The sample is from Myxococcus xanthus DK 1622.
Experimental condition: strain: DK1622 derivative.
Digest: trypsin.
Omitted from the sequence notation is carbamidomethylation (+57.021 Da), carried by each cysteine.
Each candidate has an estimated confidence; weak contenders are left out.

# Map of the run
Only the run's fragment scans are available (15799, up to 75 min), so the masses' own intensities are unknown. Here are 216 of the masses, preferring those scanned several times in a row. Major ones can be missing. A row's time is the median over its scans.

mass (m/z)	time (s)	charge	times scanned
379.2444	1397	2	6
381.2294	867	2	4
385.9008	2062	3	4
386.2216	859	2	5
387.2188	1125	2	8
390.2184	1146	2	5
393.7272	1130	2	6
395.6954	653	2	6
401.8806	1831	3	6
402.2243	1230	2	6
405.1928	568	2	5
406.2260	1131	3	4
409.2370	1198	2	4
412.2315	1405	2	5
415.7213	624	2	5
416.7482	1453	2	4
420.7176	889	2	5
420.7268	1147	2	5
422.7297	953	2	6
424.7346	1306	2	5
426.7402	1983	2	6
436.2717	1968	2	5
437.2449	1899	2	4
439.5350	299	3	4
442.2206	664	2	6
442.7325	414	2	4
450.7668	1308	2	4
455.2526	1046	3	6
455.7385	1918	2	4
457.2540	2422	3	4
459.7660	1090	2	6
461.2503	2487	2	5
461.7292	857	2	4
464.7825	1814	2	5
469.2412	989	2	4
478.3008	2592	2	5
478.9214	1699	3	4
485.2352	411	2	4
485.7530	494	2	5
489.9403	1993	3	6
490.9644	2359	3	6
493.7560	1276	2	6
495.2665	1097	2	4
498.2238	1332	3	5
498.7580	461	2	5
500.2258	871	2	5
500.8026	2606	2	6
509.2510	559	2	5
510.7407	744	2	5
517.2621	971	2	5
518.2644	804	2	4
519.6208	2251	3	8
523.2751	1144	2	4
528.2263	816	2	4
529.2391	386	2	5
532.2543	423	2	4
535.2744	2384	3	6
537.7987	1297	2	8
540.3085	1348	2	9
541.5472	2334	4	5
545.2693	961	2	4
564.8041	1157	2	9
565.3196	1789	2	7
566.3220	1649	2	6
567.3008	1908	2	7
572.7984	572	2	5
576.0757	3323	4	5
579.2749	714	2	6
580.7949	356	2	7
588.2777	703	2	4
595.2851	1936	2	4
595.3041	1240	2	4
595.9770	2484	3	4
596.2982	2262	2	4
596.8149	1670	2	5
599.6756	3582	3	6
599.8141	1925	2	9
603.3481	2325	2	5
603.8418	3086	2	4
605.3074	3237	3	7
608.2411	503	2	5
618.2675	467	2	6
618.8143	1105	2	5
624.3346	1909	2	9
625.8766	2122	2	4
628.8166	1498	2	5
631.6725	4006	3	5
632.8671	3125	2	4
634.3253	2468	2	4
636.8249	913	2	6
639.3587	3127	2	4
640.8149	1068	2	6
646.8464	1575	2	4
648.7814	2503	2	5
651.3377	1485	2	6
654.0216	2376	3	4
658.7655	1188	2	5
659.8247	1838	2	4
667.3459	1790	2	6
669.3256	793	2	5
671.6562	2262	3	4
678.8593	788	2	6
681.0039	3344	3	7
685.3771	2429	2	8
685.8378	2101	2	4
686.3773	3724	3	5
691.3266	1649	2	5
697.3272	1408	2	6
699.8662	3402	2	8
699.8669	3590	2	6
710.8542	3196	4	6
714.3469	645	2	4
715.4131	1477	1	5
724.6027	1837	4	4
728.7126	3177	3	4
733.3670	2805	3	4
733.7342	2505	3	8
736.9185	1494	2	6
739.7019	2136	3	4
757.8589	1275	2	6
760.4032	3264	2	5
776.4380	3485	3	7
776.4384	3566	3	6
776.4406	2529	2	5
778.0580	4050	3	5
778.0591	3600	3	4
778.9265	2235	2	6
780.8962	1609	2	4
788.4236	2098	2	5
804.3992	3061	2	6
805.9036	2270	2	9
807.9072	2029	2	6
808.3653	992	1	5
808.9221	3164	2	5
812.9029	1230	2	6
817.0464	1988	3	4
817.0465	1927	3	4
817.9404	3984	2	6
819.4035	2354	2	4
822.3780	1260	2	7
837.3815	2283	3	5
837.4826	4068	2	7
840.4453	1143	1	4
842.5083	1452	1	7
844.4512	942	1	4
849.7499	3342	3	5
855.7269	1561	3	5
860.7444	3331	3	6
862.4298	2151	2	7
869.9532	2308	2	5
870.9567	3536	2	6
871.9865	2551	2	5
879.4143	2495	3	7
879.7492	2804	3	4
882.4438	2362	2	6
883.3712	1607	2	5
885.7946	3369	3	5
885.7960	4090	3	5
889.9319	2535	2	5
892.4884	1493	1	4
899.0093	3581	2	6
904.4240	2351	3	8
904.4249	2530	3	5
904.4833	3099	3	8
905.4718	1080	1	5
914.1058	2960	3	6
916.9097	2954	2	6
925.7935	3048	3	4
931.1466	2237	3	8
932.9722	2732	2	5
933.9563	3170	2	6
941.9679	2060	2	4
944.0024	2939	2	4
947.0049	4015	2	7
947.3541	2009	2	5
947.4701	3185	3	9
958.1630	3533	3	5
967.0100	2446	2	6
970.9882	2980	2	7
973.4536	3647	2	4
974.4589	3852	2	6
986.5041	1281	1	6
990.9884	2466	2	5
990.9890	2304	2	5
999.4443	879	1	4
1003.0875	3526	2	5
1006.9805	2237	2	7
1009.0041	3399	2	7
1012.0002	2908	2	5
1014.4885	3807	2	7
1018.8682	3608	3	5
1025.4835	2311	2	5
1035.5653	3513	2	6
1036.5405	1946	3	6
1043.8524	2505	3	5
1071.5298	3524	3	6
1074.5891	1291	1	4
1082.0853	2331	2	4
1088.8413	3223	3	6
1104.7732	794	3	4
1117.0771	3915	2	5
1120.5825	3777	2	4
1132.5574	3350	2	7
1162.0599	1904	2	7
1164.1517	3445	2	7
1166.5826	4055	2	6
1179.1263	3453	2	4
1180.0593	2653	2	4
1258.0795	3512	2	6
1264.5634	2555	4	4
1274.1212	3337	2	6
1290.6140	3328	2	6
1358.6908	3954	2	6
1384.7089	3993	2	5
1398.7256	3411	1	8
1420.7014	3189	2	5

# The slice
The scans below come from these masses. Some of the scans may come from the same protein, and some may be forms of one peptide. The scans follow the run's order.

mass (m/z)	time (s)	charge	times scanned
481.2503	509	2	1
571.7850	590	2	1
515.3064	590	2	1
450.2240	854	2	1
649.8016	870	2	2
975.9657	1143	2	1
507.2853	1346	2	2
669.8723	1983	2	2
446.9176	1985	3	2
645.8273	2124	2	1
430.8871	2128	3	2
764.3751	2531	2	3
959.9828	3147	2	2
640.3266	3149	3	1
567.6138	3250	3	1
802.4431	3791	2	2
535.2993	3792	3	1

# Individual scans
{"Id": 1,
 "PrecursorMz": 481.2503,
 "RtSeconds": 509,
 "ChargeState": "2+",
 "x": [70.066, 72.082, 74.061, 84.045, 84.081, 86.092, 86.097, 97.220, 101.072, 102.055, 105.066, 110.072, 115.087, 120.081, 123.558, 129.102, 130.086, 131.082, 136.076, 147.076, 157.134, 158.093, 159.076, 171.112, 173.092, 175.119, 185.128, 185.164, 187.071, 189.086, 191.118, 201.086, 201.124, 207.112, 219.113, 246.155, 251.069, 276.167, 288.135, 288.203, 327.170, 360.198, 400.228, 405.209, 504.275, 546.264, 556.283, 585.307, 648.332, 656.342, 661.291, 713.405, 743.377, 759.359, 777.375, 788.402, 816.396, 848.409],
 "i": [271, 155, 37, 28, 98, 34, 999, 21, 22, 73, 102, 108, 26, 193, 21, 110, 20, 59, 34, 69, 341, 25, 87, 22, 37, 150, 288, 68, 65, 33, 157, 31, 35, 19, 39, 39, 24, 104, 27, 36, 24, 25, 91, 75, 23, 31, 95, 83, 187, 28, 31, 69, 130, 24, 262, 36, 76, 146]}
Putative IDs:
#1 LAEGSVETR: almost certain
Interpreted peaks:
| m/z | ion |
|---|---|
| 175.119 | y(1) |
| 276.167 | y(2) |
| 405.209 | y(3) |
| 504.275 | y(4) |
| 648.332 | y(6) |
| 777.375 | y(7) |
| 848.409 | y(8) |
| 185.128 | b(2) |
| 158.093 | y(1)-NH3 |
| 759.359 | y(7)-H2O |
| 157.134 | a(2) |
| 159.076 | internal EG-CO |
| 173.092 | internal AE-CO |
| 187.071 | internal EG |
| 201.086 | internal AE |
| 72.082 | immonium V |
| 74.061 | immonium T |
| 84.045 | immonium E-H2O |
| 86.097 | immonium L/I |
| 102.055 | immonium E |

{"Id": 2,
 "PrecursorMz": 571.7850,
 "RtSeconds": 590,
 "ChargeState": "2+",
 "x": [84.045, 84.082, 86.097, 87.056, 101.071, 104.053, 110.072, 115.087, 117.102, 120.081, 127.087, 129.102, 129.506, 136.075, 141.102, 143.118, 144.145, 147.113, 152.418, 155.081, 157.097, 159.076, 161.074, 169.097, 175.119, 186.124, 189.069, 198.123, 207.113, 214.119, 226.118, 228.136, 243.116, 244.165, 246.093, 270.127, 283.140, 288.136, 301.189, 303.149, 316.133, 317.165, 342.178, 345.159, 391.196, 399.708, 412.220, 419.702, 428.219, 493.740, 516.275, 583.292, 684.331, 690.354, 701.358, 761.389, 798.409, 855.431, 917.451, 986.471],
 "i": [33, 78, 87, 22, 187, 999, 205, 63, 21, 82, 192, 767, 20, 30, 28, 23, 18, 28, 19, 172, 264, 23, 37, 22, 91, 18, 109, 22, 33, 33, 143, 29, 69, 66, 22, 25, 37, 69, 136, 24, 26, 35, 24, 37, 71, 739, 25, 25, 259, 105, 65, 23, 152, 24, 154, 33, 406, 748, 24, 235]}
Putative IDs:
#1 GVMGPQGSQGPK: almost certain
Interpreted peaks:
| m/z | ion |
|---|---|
| 147.113 | y(1) |
| 244.165 | y(2) |
| 301.189 | y(3) |
| 516.275 | y(5) |
| 701.358 | y(7) |
| 798.409 | y(8) |
| 399.708 | y(8)^2 |
| 855.431 | y(9) |
| 428.219 | y(9)^2 |
| 986.471 | y(10) |
| 493.740 | y(10)^2 |
| 157.097 | b(2) |
| 288.136 | b(3) |
| 345.159 | b(4) |
| 412.220 | y(4)-NH3 |
| 684.331 | y(7)-NH3 |
| 342.178 | y(7)-H2O^2 |
| 391.196 | y(8)-NH3^2 |
| 419.702 | y(9)-NH3^2 |
| 270.127 | b(3)-H2O |
| 129.102 | a(2) |
| 317.165 | a(4) |
| 127.087 | internal GP-CO |
| 155.081 | internal GP |
| 161.074 | internal MG-CO |
| 189.069 | internal MG |
| 198.123 | internal PQ-CO |
| 226.118 | internal PQ |
| 283.140 | internal GPQ |
| 84.045 | immonium Q-NH3 |
| 84.082 | immonium K-NH3 |
| 101.071 | immonium Q |
| 104.053 | immonium M |

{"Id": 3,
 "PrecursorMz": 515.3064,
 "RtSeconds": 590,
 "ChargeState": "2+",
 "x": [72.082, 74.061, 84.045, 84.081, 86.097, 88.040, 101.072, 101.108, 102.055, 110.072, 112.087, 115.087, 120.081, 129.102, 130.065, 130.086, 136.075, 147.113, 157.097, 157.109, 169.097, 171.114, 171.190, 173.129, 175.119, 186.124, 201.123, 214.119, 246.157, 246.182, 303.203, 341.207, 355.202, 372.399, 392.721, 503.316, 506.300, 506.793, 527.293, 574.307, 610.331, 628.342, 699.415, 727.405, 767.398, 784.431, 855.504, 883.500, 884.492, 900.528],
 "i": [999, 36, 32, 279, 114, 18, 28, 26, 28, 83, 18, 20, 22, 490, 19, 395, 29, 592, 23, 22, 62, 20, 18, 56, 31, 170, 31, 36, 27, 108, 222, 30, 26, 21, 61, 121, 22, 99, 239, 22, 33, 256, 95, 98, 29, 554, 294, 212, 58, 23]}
Putative IDs:
#1 RVVGDTVGVK: almost certain
Interpreted peaks:
| m/z | ion |
|---|---|
| 147.113 | y(1) |
| 246.182 | y(2) |
| 303.203 | y(3) |
| 503.316 | y(5) |
| 527.293 | b(5) |
| 628.342 | b(6) |
| 727.405 | b(7) |
| 784.431 | b(8) |
| 392.721 | b(8)^2 |
| 883.500 | b(9) |
| 129.102 | y(1)-H2O |
| 130.086 | y(1)-NH3 |
| 610.331 | b(6)-H2O |
| 355.202 | b(7)-H2O^2 |
| 767.398 | b(8)-NH3 |
| 699.415 | a(7) |
| 855.504 | a(9) |
| 506.300 | p-H2O^2 |
| 506.793 | p-NH3^2 |
| 157.097 | internal VG |
| 173.129 | internal TV-CO |
| 201.123 | internal TV |
| 72.082 | immonium V |
| 74.061 | immonium T |
| 84.081 | immonium K-NH3 |
| 88.040 | immonium D |
| 101.108 | immonium K |
| 112.087 | immonium R-NH3 |

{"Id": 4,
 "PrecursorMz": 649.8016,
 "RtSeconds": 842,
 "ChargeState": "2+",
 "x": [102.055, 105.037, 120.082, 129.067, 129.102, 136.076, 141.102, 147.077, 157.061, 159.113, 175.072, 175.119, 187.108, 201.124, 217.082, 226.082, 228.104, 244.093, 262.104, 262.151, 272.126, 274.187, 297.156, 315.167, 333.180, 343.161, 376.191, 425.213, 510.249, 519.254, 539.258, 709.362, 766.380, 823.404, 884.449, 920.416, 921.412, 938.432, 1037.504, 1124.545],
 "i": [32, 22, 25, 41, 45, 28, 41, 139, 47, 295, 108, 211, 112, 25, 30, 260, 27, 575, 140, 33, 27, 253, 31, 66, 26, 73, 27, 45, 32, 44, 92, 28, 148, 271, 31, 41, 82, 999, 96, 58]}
Putative IDs:
#1 SSSVDGGGLNYSR: almost certain
Interpreted peaks:
| m/z | ion |
|---|---|
| 175.119 | y(1) |
| 262.151 | y(2) |
| 425.213 | y(3) |
| 539.258 | y(4) |
| 709.362 | y(6) |
| 766.380 | y(7) |
| 823.404 | y(8) |
| 938.432 | y(9) |
| 1037.504 | y(10) |
| 519.254 | y(10)^2 |
| 175.072 | b(2) |
| 262.104 | b(3) |
| 920.416 | y(9)-H2O |
| 921.412 | y(9)-NH3 |
| 510.249 | y(10)-H2O^2 |
| 157.061 | b(2)-H2O |
| 244.093 | b(3)-H2O |
| 343.161 | b(4)-H2O |
| 147.077 | a(2) |
| 159.113 | internal SV-CO |
| 187.108 | internal SV |
| 272.126 | internal VDG |
| 136.076 | immonium Y |

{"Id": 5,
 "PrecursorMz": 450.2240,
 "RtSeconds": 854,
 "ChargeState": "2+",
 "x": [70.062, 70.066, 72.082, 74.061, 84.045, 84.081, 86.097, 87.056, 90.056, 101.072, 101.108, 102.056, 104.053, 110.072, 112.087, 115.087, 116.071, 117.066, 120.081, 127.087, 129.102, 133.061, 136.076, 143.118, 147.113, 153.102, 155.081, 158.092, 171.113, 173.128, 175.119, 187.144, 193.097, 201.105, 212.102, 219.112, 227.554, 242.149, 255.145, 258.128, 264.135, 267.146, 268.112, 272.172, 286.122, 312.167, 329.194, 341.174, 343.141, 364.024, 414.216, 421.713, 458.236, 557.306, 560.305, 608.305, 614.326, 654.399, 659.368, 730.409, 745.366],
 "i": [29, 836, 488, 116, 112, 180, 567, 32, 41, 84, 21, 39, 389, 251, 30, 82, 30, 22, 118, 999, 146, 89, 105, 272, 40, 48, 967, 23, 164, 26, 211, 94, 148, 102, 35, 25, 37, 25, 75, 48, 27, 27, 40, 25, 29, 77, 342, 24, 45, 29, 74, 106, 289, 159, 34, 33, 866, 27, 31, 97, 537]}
Putative IDs:
#1 GPMGVEGPR: almost certain
Interpreted peaks:
| m/z | ion |
|---|---|
| 175.119 | y(1) |
| 272.172 | y(2) |
| 329.194 | y(3) |
| 458.236 | y(4) |
| 557.306 | y(5) |
| 614.326 | y(6) |
| 745.366 | y(7) |
| 421.713 | y(8)^2 |
| 155.081 | b(2) |
| 286.122 | b(3) |
| 343.141 | b(4) |
| 158.092 | y(1)-NH3 |
| 255.145 | y(2)-NH3 |
| 312.167 | y(3)-NH3 |
| 268.112 | b(3)-H2O |
| 127.087 | a(2) |
| 258.128 | a(3) |
| 70.066 | immonium P |
| 72.082 | immonium V |
| 84.045 | immonium E-H2O |
| 102.056 | immonium E |
| 104.053 | immonium M |
| 112.087 | immonium R-NH3 |

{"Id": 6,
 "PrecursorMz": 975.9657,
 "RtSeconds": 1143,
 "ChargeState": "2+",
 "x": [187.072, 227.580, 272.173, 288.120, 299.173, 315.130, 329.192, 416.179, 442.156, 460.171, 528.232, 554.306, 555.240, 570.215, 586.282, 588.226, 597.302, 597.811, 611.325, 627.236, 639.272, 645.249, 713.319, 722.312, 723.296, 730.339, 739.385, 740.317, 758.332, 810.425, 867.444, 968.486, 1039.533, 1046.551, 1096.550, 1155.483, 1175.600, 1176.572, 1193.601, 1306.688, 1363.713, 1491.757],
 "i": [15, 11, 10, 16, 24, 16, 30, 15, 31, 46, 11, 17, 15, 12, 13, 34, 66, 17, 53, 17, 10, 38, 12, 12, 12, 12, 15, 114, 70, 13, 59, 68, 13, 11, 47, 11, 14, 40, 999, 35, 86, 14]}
Putative IDs:
#1 GDTGEQGLPGATGAQGPQGPR: almost certain
Interpreted peaks:
| m/z | ion |
|---|---|
| 272.173 | y(2) |
| 329.192 | y(3) |
| 554.306 | y(5) |
| 611.325 | y(6) |
| 739.385 | y(7) |
| 810.425 | y(8) |
| 867.444 | y(9) |
| 968.486 | y(10) |
| 1039.533 | y(11) |
| 1096.550 | y(12) |
| 1193.601 | y(13) |
| 597.302 | y(13)^2 |
| 1306.688 | y(14) |
| 1363.713 | y(15) |
| 1491.757 | y(16) |
| 460.171 | b(5) |
| 588.226 | b(6) |
| 645.249 | b(7) |
| 758.332 | b(8) |
| 1175.600 | y(13)-H2O |
| 1176.572 | y(13)-NH3 |
| 442.156 | b(5)-H2O |
| 570.215 | b(6)-H2O |
| 627.236 | b(7)-H2O |
| 740.317 | b(8)-H2O |
| 730.339 | a(8) |
| 187.072 | internal GE |
| 288.120 | internal TGE |
| 299.173 | internal QGL |
| 315.130 | internal GEQ |
| 416.179 | internal TGEQ |

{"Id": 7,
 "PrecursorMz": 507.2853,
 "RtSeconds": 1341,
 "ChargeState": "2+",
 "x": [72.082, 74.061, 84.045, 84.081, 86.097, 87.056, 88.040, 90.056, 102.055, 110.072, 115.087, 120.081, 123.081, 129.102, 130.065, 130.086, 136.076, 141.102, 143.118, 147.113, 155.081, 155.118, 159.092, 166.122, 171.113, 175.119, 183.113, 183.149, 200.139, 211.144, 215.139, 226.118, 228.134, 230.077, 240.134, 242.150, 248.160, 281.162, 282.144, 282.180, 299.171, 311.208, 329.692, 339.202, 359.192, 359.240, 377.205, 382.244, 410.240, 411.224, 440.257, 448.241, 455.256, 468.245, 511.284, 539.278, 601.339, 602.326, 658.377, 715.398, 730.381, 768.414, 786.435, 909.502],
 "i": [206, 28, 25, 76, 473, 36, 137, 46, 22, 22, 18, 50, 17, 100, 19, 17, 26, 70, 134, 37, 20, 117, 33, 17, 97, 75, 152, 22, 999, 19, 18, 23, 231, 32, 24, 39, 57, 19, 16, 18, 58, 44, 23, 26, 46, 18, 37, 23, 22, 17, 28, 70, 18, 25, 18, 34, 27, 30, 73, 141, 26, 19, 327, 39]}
Putative IDs:
#1 NIAGPLAETK: almost certain
Interpreted peaks:
| m/z | ion |
|---|---|
| 147.113 | y(1) |
| 248.160 | y(2) |
| 377.205 | y(3) |
| 448.241 | y(4) |
| 281.162 | y(5)^2 |
| 658.377 | y(6) |
| 329.692 | y(6)^2 |
| 715.398 | y(7) |
| 786.435 | y(8) |
| 228.134 | b(2) |
| 299.171 | b(3) |
| 129.102 | y(1)-H2O |
| 130.086 | y(1)-NH3 |
| 359.192 | y(3)-H2O |
| 282.144 | b(3)-NH3 |
| 87.056 | a(1) |
| 200.139 | a(2) |
| 155.081 | internal GP |
| 183.149 | internal PL-CO |
| 211.144 | internal PL |
| 226.118 | internal AGP |
| 242.150 | internal IAG |
| 282.180 | internal PLA |
| 339.202 | internal IAGP |
| 411.224 | internal PLAE |
| 74.061 | immonium T |
| 84.045 | immonium E-H2O |
| 84.081 | immonium K-NH3 |
| 86.097 | immonium L/I |
| 102.055 | immonium E |

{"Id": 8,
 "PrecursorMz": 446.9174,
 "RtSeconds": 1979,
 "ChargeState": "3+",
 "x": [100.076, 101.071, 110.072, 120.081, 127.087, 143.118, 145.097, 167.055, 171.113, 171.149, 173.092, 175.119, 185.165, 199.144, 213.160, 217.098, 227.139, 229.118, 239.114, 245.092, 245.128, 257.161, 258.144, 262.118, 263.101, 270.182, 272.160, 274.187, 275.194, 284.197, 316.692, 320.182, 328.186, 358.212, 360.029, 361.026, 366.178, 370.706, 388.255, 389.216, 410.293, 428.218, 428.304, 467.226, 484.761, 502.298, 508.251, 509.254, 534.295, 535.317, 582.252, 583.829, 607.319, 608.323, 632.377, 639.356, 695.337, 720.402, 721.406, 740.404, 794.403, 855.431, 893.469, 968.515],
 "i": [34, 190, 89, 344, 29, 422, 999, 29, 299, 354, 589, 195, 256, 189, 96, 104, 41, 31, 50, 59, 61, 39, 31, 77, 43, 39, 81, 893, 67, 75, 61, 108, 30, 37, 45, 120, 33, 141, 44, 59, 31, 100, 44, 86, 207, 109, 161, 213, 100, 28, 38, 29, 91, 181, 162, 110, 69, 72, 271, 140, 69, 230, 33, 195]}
Putative IDs:
#1 TAVVLDTHLDVR: almost certain
Interpreted peaks:
| m/z | ion |
|---|---|
| 175.119 | y(1) |
| 274.187 | y(2) |
| 389.216 | y(3) |
| 502.298 | y(4) |
| 639.356 | y(5) |
| 320.182 | y(5)^2 |
| 740.404 | y(6) |
| 370.706 | y(6)^2 |
| 855.431 | y(7) |
| 428.218 | y(7)^2 |
| 968.515 | y(8) |
| 484.761 | y(8)^2 |
| 534.295 | y(9)^2 |
| 583.829 | y(10)^2 |
| 173.092 | b(2) |
| 272.160 | b(3) |
| 257.161 | y(2)-NH3 |
| 145.097 | a(2) |
| 171.149 | internal VV-CO |
| 185.165 | internal VL-CO |
| 199.144 | internal VV |
| 213.160 | internal VL |
| 229.118 | internal LD |
| 239.114 | internal TH |
| 270.182 | internal AVV |
| 328.186 | internal VLD |
| 366.178 | internal HLD |
| 467.226 | internal LDTH |
| 110.072 | immonium H |
Likely co-fragmented peptide: AVLVGFER/2 at m/z 445.76, with b(2) 171.113, b(3) 284.197, y(4) 508.251, y(5) 607.319, y(6) 720.402

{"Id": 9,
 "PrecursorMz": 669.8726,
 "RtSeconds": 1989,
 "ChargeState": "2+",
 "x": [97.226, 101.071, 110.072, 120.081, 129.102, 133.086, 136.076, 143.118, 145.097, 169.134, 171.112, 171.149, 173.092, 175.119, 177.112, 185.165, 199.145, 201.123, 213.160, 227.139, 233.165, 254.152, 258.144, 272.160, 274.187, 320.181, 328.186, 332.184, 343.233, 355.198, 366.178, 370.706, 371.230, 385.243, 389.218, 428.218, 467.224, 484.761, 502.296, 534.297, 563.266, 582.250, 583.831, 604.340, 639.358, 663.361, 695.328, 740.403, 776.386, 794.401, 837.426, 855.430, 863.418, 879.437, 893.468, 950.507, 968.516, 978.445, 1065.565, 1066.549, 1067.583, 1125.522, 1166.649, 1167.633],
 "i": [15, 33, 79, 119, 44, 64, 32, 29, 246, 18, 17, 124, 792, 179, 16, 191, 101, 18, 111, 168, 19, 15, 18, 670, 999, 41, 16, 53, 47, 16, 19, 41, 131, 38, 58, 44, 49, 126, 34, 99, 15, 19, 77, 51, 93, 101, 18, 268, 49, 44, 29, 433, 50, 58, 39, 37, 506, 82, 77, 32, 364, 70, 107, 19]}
Same neutral mass as scan 8, in a different charge state and at about the same time. Shared peaks include scan 8's y(6), y(6)^2, y(7), y(7)^2, y(8), y(8)^2, y(9)^2 and y(10)^2.
Putative IDs:
#1 TAVVLDTHLDVR: almost certain
Interpreted peaks:
| m/z | ion |
|---|---|
| 175.119 | y(1) |
| 274.187 | y(2) |
| 389.218 | y(3) |
| 502.296 | y(4) |
| 639.358 | y(5) |
| 740.403 | y(6) |
| 370.706 | y(6)^2 |
| 855.430 | y(7) |
| 428.218 | y(7)^2 |
| 968.516 | y(8) |
| 484.761 | y(8)^2 |
| 1067.583 | y(9) |
| 534.297 | y(9)^2 |
| 1166.649 | y(10) |
| 583.831 | y(10)^2 |
| 173.092 | b(2) |
| 272.160 | b(3) |
| 371.230 | b(4) |
| 1065.565 | b(10) |
| 837.426 | y(7)-H2O |
| 950.507 | y(8)-H2O |
| 254.152 | b(3)-H2O |
| 145.097 | a(2) |
| 343.233 | a(4) |
| 143.118 | internal AV-CO |
| 171.112 | internal AV |
| 171.149 | internal VV-CO |
| 199.145 | internal VV |
| 328.186 | internal VLD |
| 366.178 | internal HLD |
| 467.224 | internal LDTH |
| 110.072 | immonium H |
Likely co-fragmented peptide: VLFDSGDASISAR/2 at m/z 669.34, with b(2) 213.160, y(6) 604.340, y(8) 776.386, y(9) 863.418, y(10) 978.445, y(11) 1125.522

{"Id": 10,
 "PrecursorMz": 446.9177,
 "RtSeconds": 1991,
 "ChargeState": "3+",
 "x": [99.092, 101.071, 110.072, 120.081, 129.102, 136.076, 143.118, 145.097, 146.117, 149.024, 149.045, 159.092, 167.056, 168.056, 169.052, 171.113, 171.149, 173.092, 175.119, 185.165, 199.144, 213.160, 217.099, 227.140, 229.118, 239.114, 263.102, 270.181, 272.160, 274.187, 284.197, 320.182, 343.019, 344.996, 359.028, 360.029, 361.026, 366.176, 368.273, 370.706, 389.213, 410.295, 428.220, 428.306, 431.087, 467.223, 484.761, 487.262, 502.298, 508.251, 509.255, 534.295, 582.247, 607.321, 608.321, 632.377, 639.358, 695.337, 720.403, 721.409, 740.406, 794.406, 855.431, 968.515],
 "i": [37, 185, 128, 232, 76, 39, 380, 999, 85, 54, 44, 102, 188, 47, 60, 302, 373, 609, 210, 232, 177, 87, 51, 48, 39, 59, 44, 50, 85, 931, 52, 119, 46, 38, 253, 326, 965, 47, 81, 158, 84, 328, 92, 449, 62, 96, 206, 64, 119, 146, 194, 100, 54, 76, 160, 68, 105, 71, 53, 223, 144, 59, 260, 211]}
The same neutral mass as scan 9, at another charge and at about the same time. Shared peaks include that scan's y(5), y(6), y(6)^2, y(7), y(7)^2, y(8), y(8)^2 and y(9)^2.
Putative IDs:
#1 TAVVLDTHLDVR: almost certain
Interpreted peaks:
| m/z | ion |
|---|---|
| 175.119 | y(1) |
| 274.187 | y(2) |
| 389.213 | y(3) |
| 502.298 | y(4) |
| 639.358 | y(5) |
| 320.182 | y(5)^2 |
| 740.406 | y(6) |
| 370.706 | y(6)^2 |
| 855.431 | y(7) |
| 428.220 | y(7)^2 |
| 968.515 | y(8) |
| 484.761 | y(8)^2 |
| 534.295 | y(9)^2 |
| 173.092 | b(2) |
| 272.160 | b(3) |
| 145.097 | a(2) |
| 270.181 | internal AVV |
| 366.176 | internal HLD |
| 467.223 | internal LDTH |
| 110.072 | immonium H |
Likely co-fragmented peptide: AVLVGFER/2 at m/z 445.76, with b(2) 171.113, b(3) 284.197, y(4) 508.251, y(5) 607.321, y(6) 720.403

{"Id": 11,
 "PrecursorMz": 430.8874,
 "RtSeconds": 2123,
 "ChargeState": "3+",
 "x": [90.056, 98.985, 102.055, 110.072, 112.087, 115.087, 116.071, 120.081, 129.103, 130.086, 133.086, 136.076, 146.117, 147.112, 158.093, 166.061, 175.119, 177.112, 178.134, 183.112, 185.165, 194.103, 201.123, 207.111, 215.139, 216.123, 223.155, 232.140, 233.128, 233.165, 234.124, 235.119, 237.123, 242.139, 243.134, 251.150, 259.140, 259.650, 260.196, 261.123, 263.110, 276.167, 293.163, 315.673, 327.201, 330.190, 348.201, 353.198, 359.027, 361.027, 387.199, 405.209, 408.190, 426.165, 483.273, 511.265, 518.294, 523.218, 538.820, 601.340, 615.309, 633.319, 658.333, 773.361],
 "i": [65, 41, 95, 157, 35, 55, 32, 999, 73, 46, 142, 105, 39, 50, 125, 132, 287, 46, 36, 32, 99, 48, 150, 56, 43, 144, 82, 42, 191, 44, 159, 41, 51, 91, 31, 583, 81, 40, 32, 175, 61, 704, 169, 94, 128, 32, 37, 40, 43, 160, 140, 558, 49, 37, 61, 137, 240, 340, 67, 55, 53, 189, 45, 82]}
Putative IDs:
#1 LHPYFDLETR: almost certain
Interpreted peaks:
| m/z | ion |
|---|---|
| 175.119 | y(1) |
| 276.167 | y(2) |
| 405.209 | y(3) |
| 518.294 | y(4) |
| 259.650 | y(4)^2 |
| 633.319 | y(5) |
| 251.150 | b(2) |
| 348.201 | b(3) |
| 511.265 | b(4) |
| 658.333 | b(5) |
| 773.361 | b(6) |
| 158.093 | y(1)-NH3 |
| 259.140 | y(2)-NH3 |
| 387.199 | y(3)-H2O |
| 194.103 | y(3)-H2O^2 |
| 615.309 | y(5)-H2O |
| 330.190 | b(3)-H2O |
| 223.155 | a(2) |
| 483.273 | a(4) |
| 215.139 | internal LE-CO |
| 233.128 | internal PY-CO |
| 235.119 | internal HP |
| 243.134 | internal LE |
| 261.123 | internal PY |
| 408.190 | internal PYF |
| 426.165 | internal YFD |
| 523.218 | internal PYFD |
| 102.055 | immonium E |
| 110.072 | immonium H |
| 112.087 | immonium R-NH3 |
| 120.081 | immonium F |
| 136.076 | immonium Y |

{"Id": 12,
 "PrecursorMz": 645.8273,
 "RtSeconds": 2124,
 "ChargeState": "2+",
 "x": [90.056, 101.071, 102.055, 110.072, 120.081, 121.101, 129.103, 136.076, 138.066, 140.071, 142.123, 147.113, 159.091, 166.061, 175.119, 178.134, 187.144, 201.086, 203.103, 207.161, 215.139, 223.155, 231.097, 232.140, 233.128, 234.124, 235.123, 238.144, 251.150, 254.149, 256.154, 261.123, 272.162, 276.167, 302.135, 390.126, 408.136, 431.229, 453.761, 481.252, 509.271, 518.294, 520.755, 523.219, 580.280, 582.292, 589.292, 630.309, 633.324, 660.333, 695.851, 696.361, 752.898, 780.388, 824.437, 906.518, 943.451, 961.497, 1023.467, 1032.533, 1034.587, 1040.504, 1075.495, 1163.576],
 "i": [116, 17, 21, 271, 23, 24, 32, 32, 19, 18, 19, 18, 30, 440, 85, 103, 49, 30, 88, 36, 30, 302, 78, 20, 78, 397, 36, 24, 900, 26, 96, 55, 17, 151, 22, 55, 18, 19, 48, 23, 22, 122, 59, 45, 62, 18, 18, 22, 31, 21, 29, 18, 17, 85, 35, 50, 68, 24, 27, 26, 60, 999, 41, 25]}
Same neutral mass as scan 11, in a different charge state and at about the same time. Shared peaks include scan 11's b(2), y(1), y(2), y(4) and y(5).
Putative IDs:
#1 LHPYFDLETR: almost certain
Interpreted peaks:
| m/z | ion |
|---|---|
| 175.119 | y(1) |
| 276.167 | y(2) |
| 518.294 | y(4) |
| 633.324 | y(5) |
| 780.388 | y(6) |
| 943.451 | y(7) |
| 1040.504 | y(8) |
| 520.755 | y(8)^2 |
| 251.150 | b(2) |
| 580.280 | y(9)-H2O^2 |
| 223.155 | a(2) |
| 203.103 | internal ET-CO |
| 231.097 | internal ET |
| 233.128 | internal PY-CO |
| 261.123 | internal PY |
| 523.219 | internal PYFD |
| 102.055 | immonium E |
| 110.072 | immonium H |
| 120.081 | immonium F |
| 136.076 | immonium Y |

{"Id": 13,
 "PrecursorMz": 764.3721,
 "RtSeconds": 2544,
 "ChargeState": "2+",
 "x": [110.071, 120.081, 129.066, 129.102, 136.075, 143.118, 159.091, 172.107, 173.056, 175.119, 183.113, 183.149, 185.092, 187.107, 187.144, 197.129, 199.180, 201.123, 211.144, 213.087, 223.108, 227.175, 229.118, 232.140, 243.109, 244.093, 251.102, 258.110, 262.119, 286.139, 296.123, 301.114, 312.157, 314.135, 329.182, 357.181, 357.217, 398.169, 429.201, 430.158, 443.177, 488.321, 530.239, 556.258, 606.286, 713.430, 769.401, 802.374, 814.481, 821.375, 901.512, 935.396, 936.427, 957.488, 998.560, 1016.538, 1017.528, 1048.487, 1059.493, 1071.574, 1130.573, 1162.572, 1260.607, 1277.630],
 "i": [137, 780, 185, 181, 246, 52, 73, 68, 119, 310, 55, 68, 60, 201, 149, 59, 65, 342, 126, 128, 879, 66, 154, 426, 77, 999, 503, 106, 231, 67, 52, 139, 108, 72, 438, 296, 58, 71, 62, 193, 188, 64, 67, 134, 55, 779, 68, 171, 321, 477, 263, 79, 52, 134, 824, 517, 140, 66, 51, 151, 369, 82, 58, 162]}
Putative IDs:
#1 SYFNDSTPGASLLR: almost certain
Interpreted peaks:
| m/z | ion |
|---|---|
| 175.119 | y(1) |
| 488.321 | y(4) |
| 713.430 | y(7) |
| 357.217 | y(7)^2 |
| 814.481 | y(8) |
| 901.512 | y(9) |
| 1016.538 | y(10) |
| 1130.573 | y(11) |
| 1277.630 | y(12) |
| 251.102 | b(2) |
| 398.169 | b(3) |
| 1260.607 | y(12)-NH3 |
| 223.108 | a(2) |
| 286.139 | internal STP |
| 329.182 | internal GASL |
| 120.081 | immonium F |
| 136.075 | immonium Y |

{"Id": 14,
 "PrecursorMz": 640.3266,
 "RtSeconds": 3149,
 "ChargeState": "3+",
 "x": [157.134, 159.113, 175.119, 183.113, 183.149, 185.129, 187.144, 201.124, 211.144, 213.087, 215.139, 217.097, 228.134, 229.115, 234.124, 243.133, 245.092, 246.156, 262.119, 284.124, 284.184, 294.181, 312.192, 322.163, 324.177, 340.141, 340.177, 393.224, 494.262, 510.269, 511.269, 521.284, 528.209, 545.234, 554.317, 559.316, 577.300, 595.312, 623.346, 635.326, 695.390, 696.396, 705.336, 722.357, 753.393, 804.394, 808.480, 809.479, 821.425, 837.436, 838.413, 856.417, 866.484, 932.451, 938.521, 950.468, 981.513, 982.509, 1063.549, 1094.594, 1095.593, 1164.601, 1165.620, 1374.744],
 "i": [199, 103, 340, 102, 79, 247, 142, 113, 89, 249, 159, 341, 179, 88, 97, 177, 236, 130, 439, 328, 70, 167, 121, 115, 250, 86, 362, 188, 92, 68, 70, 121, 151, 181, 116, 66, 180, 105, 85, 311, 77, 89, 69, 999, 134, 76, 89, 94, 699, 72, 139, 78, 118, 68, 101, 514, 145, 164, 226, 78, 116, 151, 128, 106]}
Putative IDs:
#1 FNPDAPLTLEVSNQFAR: almost certain
Interpreted peaks:
| m/z | ion |
|---|---|
| 175.119 | y(1) |
| 246.156 | y(2) |
| 393.224 | y(3) |
| 521.284 | y(4) |
| 635.326 | y(5) |
| 722.357 | y(6) |
| 821.425 | y(7) |
| 950.468 | y(8) |
| 1063.549 | y(9) |
| 1164.601 | y(10) |
| 1374.744 | y(12) |
| 262.119 | b(2) |
| 545.234 | b(5) |
| 856.417 | b(8) |
| 705.336 | y(6)-NH3 |
| 804.394 | y(7)-NH3 |
| 932.451 | y(8)-H2O |
| 245.092 | b(2)-NH3 |
| 528.209 | b(5)-NH3 |
| 838.413 | b(8)-H2O |
| 234.124 | a(2) |
| 183.149 | internal PL-CO |
| 187.144 | internal LT-CO |
| 211.144 | internal PL |
| 213.087 | internal PD |
| 215.139 | internal LT |
| 243.133 | internal LE |
| 284.124 | internal PDA |
| 294.181 | internal PLT-H2O |
| 312.192 | internal PLT |
| 494.262 | internal PDAPL |
| 554.317 | internal PLTLE |
| 595.312 | internal PDAPLT |

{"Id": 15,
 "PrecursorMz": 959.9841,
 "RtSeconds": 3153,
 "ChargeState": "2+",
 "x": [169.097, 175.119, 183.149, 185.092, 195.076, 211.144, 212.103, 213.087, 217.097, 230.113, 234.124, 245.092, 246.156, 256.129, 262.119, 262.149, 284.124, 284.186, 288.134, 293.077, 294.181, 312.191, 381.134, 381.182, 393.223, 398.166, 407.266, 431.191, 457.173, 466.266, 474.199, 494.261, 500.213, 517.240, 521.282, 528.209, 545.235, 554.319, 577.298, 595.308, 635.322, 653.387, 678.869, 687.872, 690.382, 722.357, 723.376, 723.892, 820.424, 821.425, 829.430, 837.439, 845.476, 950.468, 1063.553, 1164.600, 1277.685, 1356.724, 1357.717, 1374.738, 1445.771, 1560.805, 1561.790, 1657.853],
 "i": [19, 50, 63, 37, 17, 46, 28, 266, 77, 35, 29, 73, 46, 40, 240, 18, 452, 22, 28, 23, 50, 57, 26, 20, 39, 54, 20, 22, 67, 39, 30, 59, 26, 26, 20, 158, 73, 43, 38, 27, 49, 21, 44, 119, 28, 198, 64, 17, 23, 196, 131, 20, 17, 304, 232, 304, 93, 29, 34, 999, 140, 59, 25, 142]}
Same neutral mass as scan 14, in a different charge state and at about the same time. Shared peaks include that scan's y(4), y(5), y(6), y(7), y(8), y(9), y(10) and y(12).
Putative IDs:
#1 FNPDAPLTLEVSNQFAR: almost certain
Interpreted peaks:
| m/z | ion |
|---|---|
| 175.119 | y(1) |
| 246.156 | y(2) |
| 393.223 | y(3) |
| 521.282 | y(4) |
| 635.322 | y(5) |
| 722.357 | y(6) |
| 821.425 | y(7) |
| 950.468 | y(8) |
| 1063.553 | y(9) |
| 1164.600 | y(10) |
| 1277.685 | y(11) |
| 1374.738 | y(12) |
| 687.872 | y(12)^2 |
| 1445.771 | y(13) |
| 1560.805 | y(14) |
| 1657.853 | y(15) |
| 829.430 | y(15)^2 |
| 262.119 | b(2) |
| 474.199 | b(4) |
| 545.235 | b(5) |
| 1356.724 | y(12)-H2O |
| 1357.717 | y(12)-NH3 |
| 678.869 | y(12)-H2O^2 |
| 820.424 | y(15)-H2O^2 |
| 245.092 | b(2)-NH3 |
| 457.173 | b(4)-NH3 |
| 528.209 | b(5)-NH3 |
| 234.124 | a(2) |
| 517.240 | a(5) |
| 169.097 | internal AP |
| 183.149 | internal PL-CO |
| 185.092 | internal PD-CO |
| 211.144 | internal PL |
| 212.103 | internal NP |
| 213.087 | internal PD |
| 284.124 | internal PDA |
| 294.181 | internal PLT-H2O |
| 312.191 | internal PLT |
| 398.166 | internal NPDA |
| 494.261 | internal PDAPL |
| 554.319 | internal PLTLE |
| 595.308 | internal PDAPLT |
| 653.387 | internal PLTLEV |

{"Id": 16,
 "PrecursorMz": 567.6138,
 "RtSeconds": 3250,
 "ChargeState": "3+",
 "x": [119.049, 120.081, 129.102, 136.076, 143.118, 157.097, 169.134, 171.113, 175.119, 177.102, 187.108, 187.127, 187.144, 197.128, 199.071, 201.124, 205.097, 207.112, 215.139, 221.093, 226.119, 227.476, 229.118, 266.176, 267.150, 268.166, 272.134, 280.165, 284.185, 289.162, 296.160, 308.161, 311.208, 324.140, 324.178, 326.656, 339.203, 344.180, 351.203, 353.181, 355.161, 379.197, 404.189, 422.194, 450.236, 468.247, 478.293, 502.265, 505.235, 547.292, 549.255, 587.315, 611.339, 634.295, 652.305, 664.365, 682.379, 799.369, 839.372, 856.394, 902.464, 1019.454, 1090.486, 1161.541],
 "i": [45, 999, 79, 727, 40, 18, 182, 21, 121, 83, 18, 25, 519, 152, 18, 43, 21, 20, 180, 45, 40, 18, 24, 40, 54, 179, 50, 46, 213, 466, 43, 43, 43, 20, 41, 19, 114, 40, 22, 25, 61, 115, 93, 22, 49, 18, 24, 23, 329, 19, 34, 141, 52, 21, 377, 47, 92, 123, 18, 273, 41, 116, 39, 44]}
Putative IDs:
#1 TLEPVAAYGFFTDNR: almost certain
Interpreted peaks:
| m/z | ion |
|---|---|
| 175.119 | y(1) |
| 289.162 | y(2) |
| 404.189 | y(3) |
| 505.235 | y(4) |
| 652.305 | y(5) |
| 326.656 | y(5)^2 |
| 799.369 | y(6) |
| 856.394 | y(7) |
| 1019.454 | y(8) |
| 1090.486 | y(9) |
| 1161.541 | y(10) |
| 215.139 | b(2) |
| 344.180 | b(3) |
| 611.339 | b(6) |
| 682.379 | b(7) |
| 902.464 | b(9) |
| 272.134 | y(2)-NH3 |
| 634.295 | y(5)-H2O |
| 839.372 | y(7)-NH3 |
| 197.128 | b(2)-H2O |
| 664.365 | b(7)-H2O |
| 187.144 | a(2) |
| 143.118 | internal VA-CO |
| 171.113 | internal VA |
| 177.102 | internal GF-CO |
| 205.097 | internal GF |
| 221.093 | internal YG |
| 268.166 | internal PVA |
| 339.203 | internal PVAA |
| 502.265 | internal PVAAY |
| 120.081 | immonium F |
| 136.076 | immonium Y |

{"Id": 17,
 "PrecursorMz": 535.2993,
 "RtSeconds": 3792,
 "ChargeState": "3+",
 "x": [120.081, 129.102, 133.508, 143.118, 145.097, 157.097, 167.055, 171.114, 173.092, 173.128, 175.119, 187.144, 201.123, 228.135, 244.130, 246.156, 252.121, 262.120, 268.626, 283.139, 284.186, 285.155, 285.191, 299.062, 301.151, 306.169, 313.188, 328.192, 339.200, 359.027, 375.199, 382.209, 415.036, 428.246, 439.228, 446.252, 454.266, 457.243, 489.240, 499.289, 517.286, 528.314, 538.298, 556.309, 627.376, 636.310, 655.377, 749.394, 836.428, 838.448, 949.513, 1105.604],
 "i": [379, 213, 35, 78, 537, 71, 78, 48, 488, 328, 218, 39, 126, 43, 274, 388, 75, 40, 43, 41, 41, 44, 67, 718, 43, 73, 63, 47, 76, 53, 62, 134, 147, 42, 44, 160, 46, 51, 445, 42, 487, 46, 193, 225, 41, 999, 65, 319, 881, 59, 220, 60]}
Putative IDs:
#1 TAAVGVGVLSLFNEAR: almost certain
Interpreted peaks:
| m/z | ion |
|---|---|
| 175.119 | y(1) |
| 246.156 | y(2) |
| 375.199 | y(3) |
| 489.240 | y(4) |
| 636.310 | y(5) |
| 749.394 | y(6) |
| 836.428 | y(7) |
| 949.513 | y(8) |
| 1105.604 | y(10) |
| 173.092 | b(2) |
| 244.130 | b(3) |
| 499.289 | b(6) |
| 556.309 | b(7) |
| 655.377 | b(8) |
| 382.209 | b(5)-H2O |
| 538.298 | b(7)-H2O |
| 145.097 | a(2) |
| 528.314 | a(7) |
| 129.102 | internal VG-CO |
| 143.118 | internal AV-CO |
| 157.097 | internal VG |
| 171.114 | internal AV |
| 173.128 | internal LS-CO |
| 201.123 | internal LS |
| 228.135 | internal AVG |
| 262.120 | internal FN |
| 313.188 | internal VGVG |
| 120.081 | immonium F |

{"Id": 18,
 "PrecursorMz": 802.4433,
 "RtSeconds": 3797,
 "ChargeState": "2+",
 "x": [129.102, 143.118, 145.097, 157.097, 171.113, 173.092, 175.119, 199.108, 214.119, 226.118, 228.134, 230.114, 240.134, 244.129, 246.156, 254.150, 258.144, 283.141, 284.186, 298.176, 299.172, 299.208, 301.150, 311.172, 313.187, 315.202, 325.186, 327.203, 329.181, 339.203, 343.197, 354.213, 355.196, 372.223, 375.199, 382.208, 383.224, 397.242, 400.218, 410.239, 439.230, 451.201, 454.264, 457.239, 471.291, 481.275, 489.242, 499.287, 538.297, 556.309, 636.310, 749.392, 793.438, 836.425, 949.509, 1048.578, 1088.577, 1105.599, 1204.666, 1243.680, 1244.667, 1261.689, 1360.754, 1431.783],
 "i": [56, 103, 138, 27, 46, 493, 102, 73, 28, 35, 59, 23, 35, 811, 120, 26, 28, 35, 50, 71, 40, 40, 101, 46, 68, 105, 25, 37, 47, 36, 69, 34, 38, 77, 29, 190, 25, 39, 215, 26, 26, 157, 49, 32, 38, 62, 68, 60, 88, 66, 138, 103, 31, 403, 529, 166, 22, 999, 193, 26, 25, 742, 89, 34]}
Same neutral mass as scan 17, in a different charge state and at about the same time. Recurring here: scan 17's y(2), y(3), y(4), y(5), y(6), y(7), y(8) and y(10).
Putative IDs:
#1 TAAVGVGVLSLFNEAR: almost certain
Interpreted peaks:
| m/z | ion |
|---|---|
| 175.119 | y(1) |
| 246.156 | y(2) |
| 375.199 | y(3) |
| 489.242 | y(4) |
| 636.310 | y(5) |
| 749.392 | y(6) |
| 836.425 | y(7) |
| 949.509 | y(8) |
| 1048.578 | y(9) |
| 1105.599 | y(10) |
| 1204.666 | y(11) |
| 1261.689 | y(12) |
| 1360.754 | y(13) |
| 1431.783 | y(14) |
| 173.092 | b(2) |
| 244.129 | b(3) |
| 343.197 | b(4) |
| 400.218 | b(5) |
| 499.287 | b(6) |
| 556.309 | b(7) |
| 1088.577 | y(10)-NH3 |
| 1243.680 | y(12)-H2O |
| 1244.667 | y(12)-NH3 |
| 226.118 | b(3)-H2O |
| 325.186 | b(4)-H2O |
| 382.208 | b(5)-H2O |
| 481.275 | b(6)-H2O |
| 538.297 | b(7)-H2O |
| 145.097 | a(2) |
| 315.202 | a(4) |
| 372.223 | a(5) |
| 471.291 | a(6) |
| 793.438 | p-H2O^2 |
| 129.102 | internal VG-CO |
| 143.118 | internal AV-CO |
| 157.097 | internal VG |
| 171.113 | internal AV |
| 214.119 | internal GVG |
| 228.134 | internal AVG |
| 299.172 | internal AAVG |
| 313.187 | internal VGVG |
| 327.203 | internal AVGV |

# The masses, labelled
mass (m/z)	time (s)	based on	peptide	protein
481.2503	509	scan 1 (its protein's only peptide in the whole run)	LAEGSVETR	DNA 3'-5' helicase II (A0AAE6G3R7) (rests on one peptide)
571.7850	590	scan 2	GVMGPQGSQGPK	Collagen triple helix repeat protein (Q1D1M7)
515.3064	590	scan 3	RVVGDTVGVK	deoC
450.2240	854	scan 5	GPMGVEGPR	Collagen triple helix repeat protein (Q1D1M7)
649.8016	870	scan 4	SSSVDGGGLNYSR	Uncharacterized protein (Q1DB13)
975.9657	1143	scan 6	GDTGEQGLPGATGAQGPQGPR	Collagen triple helix repeat protein (Q1D1M7)
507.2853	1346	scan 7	NIAGPLAETK	pilC
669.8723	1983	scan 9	TAVVLDTHLDVR	Uncharacterized protein (Q1DB13)
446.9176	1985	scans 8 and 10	TAVVLDTHLDVR	Uncharacterized protein (Q1DB13)
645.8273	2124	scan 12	LHPYFDLETR	Uncharacterized protein (Q1DB13)
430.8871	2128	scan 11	LHPYFDLETR	Uncharacterized protein (Q1DB13)
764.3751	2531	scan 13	SYFNDSTPGASLLR	Uncharacterized protein (Q1DB13)
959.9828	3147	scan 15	FNPDAPLTLEVSNQFAR	Uncharacterized protein (Q1DB13)
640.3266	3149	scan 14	FNPDAPLTLEVSNQFAR	Uncharacterized protein (Q1DB13)
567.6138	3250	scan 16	TLEPVAAYGFFTDNR	Uncharacterized protein (Q1DB13)
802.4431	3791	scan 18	TAAVGVGVLSLFNEAR	Uncharacterized protein (Q1DB13)
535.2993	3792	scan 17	TAAVGVGVLSLFNEAR	Uncharacterized protein (Q1DB13)

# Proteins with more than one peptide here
- Scans 2, 5 and 6: 3 peptides of Collagen triple helix repeat protein (MXAN_5295, Q1D1M7). These scans cover residues 67-108 of its 326 residues.
- Scans 4, 8, 9, 10, 11, 12, 13, 14, 15, 16, 17 and 18: 7 peptides of Uncharacterized protein (MXAN_1916, Q1DB13). These scans cover residues 45-54, 137-153, 159-174, 242-267, 323-337 and 398-410 of its 421 residues.